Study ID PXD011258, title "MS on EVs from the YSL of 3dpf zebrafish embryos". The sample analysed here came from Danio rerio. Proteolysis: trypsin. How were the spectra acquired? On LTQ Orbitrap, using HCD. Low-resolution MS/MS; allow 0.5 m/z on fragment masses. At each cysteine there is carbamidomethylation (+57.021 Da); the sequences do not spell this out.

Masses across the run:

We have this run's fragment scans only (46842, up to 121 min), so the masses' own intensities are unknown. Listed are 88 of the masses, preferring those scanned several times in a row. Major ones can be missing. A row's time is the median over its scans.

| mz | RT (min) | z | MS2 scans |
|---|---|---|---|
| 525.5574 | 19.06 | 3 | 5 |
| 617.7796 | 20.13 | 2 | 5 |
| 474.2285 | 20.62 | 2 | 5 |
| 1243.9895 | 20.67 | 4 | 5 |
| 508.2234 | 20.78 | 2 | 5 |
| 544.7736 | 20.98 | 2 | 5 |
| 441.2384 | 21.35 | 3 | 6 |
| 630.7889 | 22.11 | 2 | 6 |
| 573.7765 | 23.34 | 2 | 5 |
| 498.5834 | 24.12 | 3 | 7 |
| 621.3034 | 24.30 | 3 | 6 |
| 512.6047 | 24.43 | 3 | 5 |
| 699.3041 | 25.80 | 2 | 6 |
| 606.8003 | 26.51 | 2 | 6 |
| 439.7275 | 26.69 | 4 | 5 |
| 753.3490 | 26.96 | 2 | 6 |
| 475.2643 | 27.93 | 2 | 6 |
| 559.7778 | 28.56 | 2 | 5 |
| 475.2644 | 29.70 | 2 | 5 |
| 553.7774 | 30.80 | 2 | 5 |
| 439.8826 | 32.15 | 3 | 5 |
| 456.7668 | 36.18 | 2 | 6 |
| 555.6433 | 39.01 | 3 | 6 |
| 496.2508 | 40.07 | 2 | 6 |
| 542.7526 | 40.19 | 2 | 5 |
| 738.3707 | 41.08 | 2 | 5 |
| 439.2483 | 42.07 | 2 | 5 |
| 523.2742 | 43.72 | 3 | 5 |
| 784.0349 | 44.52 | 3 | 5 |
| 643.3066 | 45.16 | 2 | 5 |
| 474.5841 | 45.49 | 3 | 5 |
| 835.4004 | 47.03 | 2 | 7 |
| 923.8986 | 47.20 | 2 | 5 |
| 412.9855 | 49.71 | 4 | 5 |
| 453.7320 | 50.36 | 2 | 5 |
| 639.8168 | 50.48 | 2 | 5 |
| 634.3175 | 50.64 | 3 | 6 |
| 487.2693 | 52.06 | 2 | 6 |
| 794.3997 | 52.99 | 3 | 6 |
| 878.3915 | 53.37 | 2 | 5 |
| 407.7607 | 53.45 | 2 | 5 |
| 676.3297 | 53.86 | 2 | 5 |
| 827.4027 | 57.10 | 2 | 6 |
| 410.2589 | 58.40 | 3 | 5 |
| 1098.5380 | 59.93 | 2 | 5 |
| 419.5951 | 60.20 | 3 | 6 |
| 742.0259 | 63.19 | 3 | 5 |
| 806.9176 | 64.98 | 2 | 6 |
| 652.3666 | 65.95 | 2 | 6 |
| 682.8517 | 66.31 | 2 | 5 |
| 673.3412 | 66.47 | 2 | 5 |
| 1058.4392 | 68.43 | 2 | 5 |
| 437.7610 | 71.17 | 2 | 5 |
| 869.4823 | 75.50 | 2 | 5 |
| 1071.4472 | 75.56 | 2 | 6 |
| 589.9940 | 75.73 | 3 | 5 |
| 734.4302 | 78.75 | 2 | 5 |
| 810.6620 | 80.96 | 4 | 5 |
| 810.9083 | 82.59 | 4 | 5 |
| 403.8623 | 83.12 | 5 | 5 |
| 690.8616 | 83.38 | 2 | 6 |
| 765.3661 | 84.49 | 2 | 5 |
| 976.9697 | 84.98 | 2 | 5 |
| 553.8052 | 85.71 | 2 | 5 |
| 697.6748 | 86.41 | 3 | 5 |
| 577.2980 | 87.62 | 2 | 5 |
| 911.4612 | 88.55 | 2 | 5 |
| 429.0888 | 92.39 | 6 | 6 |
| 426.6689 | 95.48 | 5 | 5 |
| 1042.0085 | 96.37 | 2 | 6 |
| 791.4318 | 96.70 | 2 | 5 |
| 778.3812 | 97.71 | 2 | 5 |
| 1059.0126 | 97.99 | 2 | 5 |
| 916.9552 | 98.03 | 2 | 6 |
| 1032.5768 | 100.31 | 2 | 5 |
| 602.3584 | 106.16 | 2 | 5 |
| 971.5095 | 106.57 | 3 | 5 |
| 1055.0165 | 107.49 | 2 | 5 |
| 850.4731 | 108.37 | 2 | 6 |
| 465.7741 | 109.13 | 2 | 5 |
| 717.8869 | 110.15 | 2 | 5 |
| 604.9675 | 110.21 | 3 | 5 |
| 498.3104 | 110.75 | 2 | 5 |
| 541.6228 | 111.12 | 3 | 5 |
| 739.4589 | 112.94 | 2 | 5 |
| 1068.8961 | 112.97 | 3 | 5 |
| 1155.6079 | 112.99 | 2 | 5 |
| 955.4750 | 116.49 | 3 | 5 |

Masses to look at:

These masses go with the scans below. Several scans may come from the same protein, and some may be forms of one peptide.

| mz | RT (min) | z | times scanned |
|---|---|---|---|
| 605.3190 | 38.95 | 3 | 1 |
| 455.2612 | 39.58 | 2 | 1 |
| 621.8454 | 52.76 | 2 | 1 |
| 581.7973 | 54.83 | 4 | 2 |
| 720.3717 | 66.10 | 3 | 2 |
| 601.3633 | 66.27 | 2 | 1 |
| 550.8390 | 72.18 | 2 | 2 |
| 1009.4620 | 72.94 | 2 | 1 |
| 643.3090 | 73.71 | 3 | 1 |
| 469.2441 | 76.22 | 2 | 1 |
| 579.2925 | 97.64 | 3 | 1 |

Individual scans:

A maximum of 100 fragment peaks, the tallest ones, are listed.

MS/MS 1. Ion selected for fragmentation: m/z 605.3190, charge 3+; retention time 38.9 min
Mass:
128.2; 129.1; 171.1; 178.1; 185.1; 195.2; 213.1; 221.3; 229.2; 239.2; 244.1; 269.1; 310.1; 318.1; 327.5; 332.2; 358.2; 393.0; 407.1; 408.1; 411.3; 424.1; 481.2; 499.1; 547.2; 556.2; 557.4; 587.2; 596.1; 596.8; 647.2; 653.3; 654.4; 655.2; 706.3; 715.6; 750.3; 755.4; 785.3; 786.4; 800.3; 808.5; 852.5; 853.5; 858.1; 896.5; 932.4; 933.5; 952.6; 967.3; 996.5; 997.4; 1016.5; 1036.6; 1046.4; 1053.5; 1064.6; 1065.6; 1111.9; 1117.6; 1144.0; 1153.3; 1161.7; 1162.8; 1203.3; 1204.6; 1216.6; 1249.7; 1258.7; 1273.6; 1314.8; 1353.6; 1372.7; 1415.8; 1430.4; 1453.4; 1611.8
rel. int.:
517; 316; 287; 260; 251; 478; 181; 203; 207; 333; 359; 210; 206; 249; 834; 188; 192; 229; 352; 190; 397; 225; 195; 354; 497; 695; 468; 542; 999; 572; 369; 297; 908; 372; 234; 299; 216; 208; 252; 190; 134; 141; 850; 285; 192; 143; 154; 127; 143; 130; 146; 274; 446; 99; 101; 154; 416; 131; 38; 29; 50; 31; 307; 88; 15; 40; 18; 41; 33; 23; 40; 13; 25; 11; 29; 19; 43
Annotated peaks:
244.1  y2 +PK
654.4  y7
755.4  y8 +T
852.5  y9 +P
1064.6  y11 +PD
1161.7  y12 +P
1258.7  y13 +P
1372.7  y15 +GG
715.6  y16^2 +G
499.1  b5
556.2  b6 +G
653.3  b7 +P
750.3  b8 +P
706.3  y16-H2O^2
239.2  b2-H2O
481.2  b5-H2O
1353.6  b15-H2O
128.2  a1
229.2  a2
424.1  b9^2 or b4-H2O
655.2  y7 13C
853.5  y9 13C
1065.6  y11 13C
1162.8  y12 13C
What it could be:
#1 [Acetyl]-LTQGGGPPPDPTPGGAKPK | probable, 85%
From: Reticulon (rtn2a, A0A8M2B4B6)

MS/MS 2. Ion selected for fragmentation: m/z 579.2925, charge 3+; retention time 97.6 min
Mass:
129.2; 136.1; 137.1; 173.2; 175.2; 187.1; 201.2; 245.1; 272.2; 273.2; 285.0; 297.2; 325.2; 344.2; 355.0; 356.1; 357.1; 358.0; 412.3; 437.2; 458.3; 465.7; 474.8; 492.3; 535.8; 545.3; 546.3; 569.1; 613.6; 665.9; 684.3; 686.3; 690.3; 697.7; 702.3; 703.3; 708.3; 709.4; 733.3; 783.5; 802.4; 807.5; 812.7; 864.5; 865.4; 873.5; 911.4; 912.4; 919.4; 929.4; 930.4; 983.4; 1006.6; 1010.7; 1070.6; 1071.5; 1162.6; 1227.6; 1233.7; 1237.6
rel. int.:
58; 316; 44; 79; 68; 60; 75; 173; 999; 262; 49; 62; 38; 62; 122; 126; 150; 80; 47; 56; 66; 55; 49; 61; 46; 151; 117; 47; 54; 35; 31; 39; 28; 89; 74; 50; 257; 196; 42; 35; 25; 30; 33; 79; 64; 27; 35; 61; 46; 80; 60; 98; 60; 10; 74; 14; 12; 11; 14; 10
Annotated peaks: none
What it could be: unknown

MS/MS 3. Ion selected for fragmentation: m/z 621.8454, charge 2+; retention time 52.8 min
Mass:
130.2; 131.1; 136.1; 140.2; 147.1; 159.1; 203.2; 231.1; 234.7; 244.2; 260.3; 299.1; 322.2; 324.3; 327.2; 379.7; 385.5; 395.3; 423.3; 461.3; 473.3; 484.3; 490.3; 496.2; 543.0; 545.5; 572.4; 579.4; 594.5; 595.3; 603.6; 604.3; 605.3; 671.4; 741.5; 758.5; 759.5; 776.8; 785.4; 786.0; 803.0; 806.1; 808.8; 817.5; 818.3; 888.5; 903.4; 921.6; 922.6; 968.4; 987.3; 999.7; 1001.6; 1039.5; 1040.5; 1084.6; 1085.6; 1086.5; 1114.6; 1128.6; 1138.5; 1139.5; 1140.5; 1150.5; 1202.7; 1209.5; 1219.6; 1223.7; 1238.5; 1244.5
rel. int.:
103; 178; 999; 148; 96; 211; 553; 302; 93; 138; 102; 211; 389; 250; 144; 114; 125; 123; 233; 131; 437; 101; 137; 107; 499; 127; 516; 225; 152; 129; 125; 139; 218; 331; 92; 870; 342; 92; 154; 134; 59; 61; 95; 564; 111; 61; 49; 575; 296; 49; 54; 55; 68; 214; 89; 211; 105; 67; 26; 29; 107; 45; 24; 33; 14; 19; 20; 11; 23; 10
Annotated peaks:
147.1  y1 +K
473.3  y4 +GLR
572.4  y5 +V
671.4  y6 +V
758.5  y7 +S
379.7  y7^2
921.6  y8 +Y
461.3  y8^2
1084.6  y9 +Y
543.0  y9^2
159.1  b2 +SA
322.2  b3 +Y
741.5  y7-NH3
131.1  a2
136.1  immonium Y
759.5  y7 13C
922.6  y8 13C
1085.6  y9 13C
What it could be:
#1 SAYYSVVGLRK | secure, 99%
From: Dolichyl-diphosphooligosaccharide--protein glycosyltransferase subunit 2 isoform X1 (rpn2, A0AC58GPH3)

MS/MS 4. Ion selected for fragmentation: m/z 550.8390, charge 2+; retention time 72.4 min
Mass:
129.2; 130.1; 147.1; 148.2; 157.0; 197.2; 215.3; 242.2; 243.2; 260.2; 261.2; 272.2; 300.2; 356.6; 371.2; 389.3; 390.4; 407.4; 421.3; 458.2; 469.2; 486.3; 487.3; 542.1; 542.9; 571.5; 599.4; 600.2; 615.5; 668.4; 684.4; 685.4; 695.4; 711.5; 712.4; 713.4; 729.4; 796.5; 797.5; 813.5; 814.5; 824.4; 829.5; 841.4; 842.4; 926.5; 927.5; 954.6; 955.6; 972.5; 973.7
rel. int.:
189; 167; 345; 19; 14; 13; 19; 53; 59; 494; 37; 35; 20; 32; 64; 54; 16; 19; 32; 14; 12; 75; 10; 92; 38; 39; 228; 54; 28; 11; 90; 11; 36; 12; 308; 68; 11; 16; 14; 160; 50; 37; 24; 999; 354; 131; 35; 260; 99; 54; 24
Annotated peaks:
147.1  y1 +K
260.2  y2 +I
389.3  y3 +E
486.3  y4 +P
615.5  b5
712.4  b6 +P
841.4  b7 +E
421.3  b7^2
954.6  b8 +I
129.2  y1-H2O
242.2  y2-H2O
243.2  y2-NH3
371.2  y3-H2O
695.4  b6-NH3
824.4  b7-NH3
684.4  a6
813.5  a7
926.5  a8
542.1  p-H2O^2
390.4  y3 13C
713.4  b6 13C
842.4  b7 13C
955.6  b8 13C
What it could be:
#1 LYIPKPEIK | probable, 95%
From: Dolichyl-diphosphooligosaccharide--protein glycosyltransferase subunit 2 isoform X1 (rpn2, A0AC58GPH3)

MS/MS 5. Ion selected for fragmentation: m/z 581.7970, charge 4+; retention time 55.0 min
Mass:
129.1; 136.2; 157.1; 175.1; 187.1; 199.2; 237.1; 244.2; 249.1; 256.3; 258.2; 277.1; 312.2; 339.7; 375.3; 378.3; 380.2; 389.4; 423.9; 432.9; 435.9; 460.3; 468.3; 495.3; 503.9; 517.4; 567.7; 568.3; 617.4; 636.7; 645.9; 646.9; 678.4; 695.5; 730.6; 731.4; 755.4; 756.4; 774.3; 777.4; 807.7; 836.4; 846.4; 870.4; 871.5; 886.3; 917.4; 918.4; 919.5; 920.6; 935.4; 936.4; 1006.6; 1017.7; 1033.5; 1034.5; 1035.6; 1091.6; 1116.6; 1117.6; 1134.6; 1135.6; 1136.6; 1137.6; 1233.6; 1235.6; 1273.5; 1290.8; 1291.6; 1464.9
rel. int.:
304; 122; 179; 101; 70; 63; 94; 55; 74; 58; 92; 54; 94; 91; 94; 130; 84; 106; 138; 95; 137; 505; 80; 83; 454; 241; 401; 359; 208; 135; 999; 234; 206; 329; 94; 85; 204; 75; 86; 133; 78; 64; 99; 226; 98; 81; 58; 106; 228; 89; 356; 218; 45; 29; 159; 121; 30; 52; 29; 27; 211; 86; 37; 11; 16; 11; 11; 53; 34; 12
Annotated peaks: none
What it could be: unknown

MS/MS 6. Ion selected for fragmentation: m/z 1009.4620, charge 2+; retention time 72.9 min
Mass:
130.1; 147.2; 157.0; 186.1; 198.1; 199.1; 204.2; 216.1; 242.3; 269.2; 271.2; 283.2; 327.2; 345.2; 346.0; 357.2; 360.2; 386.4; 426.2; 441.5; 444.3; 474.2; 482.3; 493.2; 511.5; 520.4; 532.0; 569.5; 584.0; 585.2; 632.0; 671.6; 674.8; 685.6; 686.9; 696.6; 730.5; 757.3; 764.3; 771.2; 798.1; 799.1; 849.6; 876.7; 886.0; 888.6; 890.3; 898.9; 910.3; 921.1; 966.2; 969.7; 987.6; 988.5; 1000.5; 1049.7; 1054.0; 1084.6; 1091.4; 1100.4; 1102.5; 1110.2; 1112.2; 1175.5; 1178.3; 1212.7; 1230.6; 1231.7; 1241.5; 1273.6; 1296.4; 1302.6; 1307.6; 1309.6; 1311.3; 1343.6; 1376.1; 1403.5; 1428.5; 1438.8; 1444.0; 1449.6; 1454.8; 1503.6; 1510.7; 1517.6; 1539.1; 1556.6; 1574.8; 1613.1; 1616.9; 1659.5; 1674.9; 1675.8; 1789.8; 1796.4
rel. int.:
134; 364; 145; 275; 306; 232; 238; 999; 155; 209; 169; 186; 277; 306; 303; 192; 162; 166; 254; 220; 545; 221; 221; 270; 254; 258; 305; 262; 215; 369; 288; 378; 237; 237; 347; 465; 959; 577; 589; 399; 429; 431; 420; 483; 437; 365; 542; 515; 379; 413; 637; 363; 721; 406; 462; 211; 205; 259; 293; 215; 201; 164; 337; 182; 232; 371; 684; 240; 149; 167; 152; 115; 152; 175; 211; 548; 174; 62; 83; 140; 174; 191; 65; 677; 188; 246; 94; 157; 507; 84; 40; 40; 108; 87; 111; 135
Annotated peaks:
147.2  y1 +K
520.4  y4 +NCV
730.5  y6 +PL
890.3  y7 +C
987.6  y8 +P
1230.6  y10 +EN
1343.6  y11 +L
1503.6  y12 +C
1574.8  y13 +A
216.1  b2 +NT
345.2  b3 +E
444.3  b4 +V
130.1  y1-NH3
1084.6  y9-NH3
198.1  b2-H2O
327.2  b3-H2O
426.2  b4-H2O
1000.5  p-H2O^2
988.5  y8 13C
1231.7  y10 13C
What it could be:
#1 NTEVACLENPCPLNCVK | secure, 99%
From: Telomerase protein component 1 (tep1, A0A8M3AXG0)

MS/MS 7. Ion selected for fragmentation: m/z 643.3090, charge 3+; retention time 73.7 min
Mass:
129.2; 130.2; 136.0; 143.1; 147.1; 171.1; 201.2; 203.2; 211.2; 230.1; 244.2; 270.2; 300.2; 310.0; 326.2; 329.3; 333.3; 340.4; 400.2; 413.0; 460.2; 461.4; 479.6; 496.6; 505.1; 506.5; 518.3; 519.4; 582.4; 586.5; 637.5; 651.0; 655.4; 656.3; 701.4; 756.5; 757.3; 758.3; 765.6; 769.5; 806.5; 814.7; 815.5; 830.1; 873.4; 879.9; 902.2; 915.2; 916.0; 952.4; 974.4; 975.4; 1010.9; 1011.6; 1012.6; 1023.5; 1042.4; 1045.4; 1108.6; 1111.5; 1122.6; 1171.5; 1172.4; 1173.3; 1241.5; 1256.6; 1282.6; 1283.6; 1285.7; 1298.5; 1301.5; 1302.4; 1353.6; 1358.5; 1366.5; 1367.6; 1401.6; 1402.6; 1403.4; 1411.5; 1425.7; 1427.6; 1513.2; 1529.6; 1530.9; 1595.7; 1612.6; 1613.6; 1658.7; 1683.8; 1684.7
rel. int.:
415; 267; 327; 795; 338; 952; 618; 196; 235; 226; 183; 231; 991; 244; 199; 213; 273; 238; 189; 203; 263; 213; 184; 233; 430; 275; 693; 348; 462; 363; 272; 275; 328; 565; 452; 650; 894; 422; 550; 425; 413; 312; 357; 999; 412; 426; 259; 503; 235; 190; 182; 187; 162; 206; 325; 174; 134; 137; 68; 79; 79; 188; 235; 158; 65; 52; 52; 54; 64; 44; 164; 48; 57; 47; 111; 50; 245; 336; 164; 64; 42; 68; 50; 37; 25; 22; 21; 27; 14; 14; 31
Annotated peaks:
147.1  y1 +K
333.3  y2 +W
518.3  y4 +GQ
655.4  y5 +H
1011.6  y8 +GWL
506.5  y8^2
1171.5  y9 +C
586.5  y9^2
651.0  y10^2 +E
1401.6  y11 +T
701.4  y11^2
1529.6  y12 +Q
765.6  y12^2
814.7  y13^2 +V
879.9  y14^2 +E
915.2  y15^2 +A
171.1  b2 +VA
300.2  b3 +E
757.3  b7
974.4  b9 +CG
1595.7  b14
129.2  y1-H2O
1282.6  y10-H2O
1283.6  y10-NH3
1256.6  b11-NH3
143.1  a2
758.3  b7 13C
What it could be:
#1 VAEVQTECGWLHGQWK | secure, 99%
From: Carboxylic ester hydrolase (si:ch211-71n6.4, A0A0R4IYT8)

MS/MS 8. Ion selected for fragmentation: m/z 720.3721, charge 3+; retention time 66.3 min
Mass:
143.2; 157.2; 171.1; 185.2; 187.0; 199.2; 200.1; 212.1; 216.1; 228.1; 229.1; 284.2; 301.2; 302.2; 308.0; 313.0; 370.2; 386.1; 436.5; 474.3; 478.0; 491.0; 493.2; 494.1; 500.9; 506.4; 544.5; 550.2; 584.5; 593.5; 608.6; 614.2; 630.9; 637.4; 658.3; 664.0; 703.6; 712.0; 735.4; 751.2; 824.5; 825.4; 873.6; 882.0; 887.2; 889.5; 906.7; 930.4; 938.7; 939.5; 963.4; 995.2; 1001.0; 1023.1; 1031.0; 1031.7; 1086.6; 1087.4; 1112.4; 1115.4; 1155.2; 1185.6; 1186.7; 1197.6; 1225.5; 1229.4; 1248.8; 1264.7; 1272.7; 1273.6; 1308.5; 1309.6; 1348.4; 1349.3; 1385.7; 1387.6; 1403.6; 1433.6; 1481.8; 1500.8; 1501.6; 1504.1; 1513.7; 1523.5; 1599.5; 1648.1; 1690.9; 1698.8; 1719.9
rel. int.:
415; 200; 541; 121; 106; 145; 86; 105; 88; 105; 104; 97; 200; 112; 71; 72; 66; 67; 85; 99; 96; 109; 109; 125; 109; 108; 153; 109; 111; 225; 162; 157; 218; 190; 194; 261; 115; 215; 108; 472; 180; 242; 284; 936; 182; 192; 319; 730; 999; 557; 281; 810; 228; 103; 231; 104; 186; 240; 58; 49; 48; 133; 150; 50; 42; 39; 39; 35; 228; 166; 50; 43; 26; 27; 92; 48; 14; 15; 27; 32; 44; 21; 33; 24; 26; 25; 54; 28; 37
Annotated peaks:
301.2  y3 +GPK
1086.6  y10
1185.6  y11 +V
593.5  y11^2
1272.7  y12 +S
1385.7  y13 +L
1500.8  y14 +D
751.2  y14^2
824.5  y15^2 +M[Oxidation]
550.2  y15^3
938.7  y17^2 +NN
995.2  y18^2 +I
664.0  y18^3
1031.0  y19^2 +A
171.1  b2 +VA
284.2  b3 +I
873.6  b16^2
930.4  b17^2 +I
584.5  y11-H2O^2
1513.7  b14-NH3
143.2  a2
370.2  a4
494.1  b5-H2O or y9^2
1273.6  y12 13C
What it could be:
#1 VAINNM[Oxidation]DLSVVDKDQSIGPK | secure, 99%
From: Dolichyl-diphosphooligosaccharide--protein glycosyltransferase subunit 2 isoform X1 (rpn2, A0AC58GPH3)

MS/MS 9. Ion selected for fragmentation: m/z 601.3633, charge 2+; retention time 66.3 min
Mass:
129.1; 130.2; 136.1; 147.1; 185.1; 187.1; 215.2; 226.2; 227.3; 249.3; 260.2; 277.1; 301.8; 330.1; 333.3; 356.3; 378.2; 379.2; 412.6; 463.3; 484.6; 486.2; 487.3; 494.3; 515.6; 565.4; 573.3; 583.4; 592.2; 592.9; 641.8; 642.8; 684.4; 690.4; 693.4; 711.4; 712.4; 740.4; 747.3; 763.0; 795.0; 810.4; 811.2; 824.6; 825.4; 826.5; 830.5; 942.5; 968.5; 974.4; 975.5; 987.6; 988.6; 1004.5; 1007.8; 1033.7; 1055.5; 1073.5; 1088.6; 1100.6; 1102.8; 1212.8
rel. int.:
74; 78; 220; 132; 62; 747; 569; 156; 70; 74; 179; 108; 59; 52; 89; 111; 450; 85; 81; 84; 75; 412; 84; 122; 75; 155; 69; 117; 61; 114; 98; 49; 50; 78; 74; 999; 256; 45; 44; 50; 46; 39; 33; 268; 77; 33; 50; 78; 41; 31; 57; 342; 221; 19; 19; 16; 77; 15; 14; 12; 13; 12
Compared with scan 4, this peptide measures about 101.05 Da heavier. Recurring here: that scan's y1, y2 and y4. Shifted by that mass: that scan's b7 to 942.5 (b8 here), b8 to 1055.5 (b9 here).
Annotated peaks:
147.1  y1 +K
260.2  y2 +I
486.2  y4 +PE
711.4  y6 +PK
356.3  y6^2
824.6  y7 +I
412.6  y7^2
987.6  y8 +Y
494.3  y8^2
215.2  b2 +TL
378.2  b3 +Y
942.5  b8
1055.5  b9 +I
129.1  y1-H2O
130.2  y1-NH3
693.4  y6-H2O
187.1  a2
463.3  a4
136.1  immonium Y
379.2  b3 13C
487.3  y4 13C
712.4  y6 13C
825.4  y7 13C
988.6  y8 13C
What it could be:
#1 TLYIPKPEIK | secure, 99%
From: Dolichyl-diphosphooligosaccharide--protein glycosyltransferase subunit 2 isoform X1 (rpn2, A0AC58GPH3)

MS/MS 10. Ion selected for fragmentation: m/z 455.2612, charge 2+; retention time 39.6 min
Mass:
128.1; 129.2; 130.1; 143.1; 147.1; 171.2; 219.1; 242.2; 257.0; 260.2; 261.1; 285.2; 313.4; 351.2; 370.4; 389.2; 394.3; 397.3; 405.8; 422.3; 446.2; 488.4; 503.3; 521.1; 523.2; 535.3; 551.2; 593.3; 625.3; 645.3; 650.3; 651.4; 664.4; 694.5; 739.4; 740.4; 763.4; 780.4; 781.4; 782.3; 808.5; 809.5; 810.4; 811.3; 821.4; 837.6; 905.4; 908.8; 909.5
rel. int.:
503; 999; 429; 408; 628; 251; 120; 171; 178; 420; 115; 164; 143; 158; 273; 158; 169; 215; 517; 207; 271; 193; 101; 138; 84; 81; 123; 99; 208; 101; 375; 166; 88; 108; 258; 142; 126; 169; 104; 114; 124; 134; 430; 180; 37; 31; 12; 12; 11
Annotated peaks:
147.1  y1 +K
260.2  y2 +L
389.2  y3 +E
488.4  y4 +V
625.3  y5 +H
313.4  y5^2
739.4  y6 +N
370.4  y6^2
810.4  y7 +A
405.8  y7^2
171.2  b2 +VA
285.2  b3 +N
422.3  b4 +H
521.1  b5 +V
650.3  b6 +E
763.4  b7 +L
129.2  y1-H2O
242.2  y2-H2O
503.3  b5-H2O
143.1  a2
446.2  p-H2O^2
651.4  b6 13C
740.4  y6 13C
811.3  y7 13C
What it could be:
#1 VANHVELK | secure, 99%
From: Dolichyl-diphosphooligosaccharide--protein glycosyltransferase subunit 2 isoform X1 (rpn2, A0AC58GPH3)

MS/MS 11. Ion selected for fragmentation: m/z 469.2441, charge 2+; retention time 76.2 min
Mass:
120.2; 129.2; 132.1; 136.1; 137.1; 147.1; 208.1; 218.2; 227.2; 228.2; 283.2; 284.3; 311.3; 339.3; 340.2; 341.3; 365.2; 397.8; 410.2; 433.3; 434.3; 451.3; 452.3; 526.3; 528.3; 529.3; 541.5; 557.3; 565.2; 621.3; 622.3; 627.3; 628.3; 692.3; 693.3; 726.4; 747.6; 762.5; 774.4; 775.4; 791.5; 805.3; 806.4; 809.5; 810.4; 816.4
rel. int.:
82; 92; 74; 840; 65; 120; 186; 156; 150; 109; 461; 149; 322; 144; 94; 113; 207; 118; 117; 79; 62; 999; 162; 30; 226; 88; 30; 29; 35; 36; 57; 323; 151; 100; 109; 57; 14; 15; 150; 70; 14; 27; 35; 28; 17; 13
Annotated peaks:
147.1  y1 +K
218.2  y2 +A
365.2  y3 +F
528.3  y4 +Y
627.3  y5 +V
774.4  y6 +F
311.3  b2 +YF
410.2  b3 +V
129.2  y1-H2O
283.2  a2
692.3  a5
120.2  immonium F
529.3  y4 13C
628.3  y5 13C
775.4  y6 13C
What it could be:
#1 YFVYFAK | secure, 99%
From: Carboxylic ester hydrolase (si:ch211-71n6.4, A0A0R4IYT8)

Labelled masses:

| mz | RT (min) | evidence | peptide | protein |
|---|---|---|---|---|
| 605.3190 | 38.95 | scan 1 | [Acetyl]-LTQGGGPPPDPTPGGAKPK | rtn2a |
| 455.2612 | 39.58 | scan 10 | VANHVELK | rpn2 |
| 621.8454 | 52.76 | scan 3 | SAYYSVVGLRK | rpn2 |
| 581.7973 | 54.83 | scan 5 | unknown | - |
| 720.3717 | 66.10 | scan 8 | VAINNM[Oxidation]DLSVVDKDQSIGPK | rpn2 |
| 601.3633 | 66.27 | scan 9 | TLYIPKPEIK | rpn2 |
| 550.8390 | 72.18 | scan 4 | LYIPKPEIK | rpn2 |
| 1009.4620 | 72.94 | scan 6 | NTEVACLENPCPLNCVK | tep1 |
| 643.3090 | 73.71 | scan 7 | VAEVQTECGWLHGQWK | si:ch211-71n6.4 |
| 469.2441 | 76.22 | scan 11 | YFVYFAK | si:ch211-71n6.4 |
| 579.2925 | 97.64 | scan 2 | unknown | - |

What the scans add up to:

- Scans 3, 4, 8, 9 and 10: 5 peptides of Dolichyl-diphosphooligosaccharide--protein glycosyltransferase subunit 2 isoform X1 (rpn2, A0AC58GPH3). These scans cover residues 48-58, 357-364, 371-390 and 516-525 of its 642 residues.
- Scans 7 and 11: 2 peptides of Carboxylic ester hydrolase (si:ch211-71n6.4, A0A0R4IYT8). These scans cover residues 73-88 and 542-548 of its 596 residues.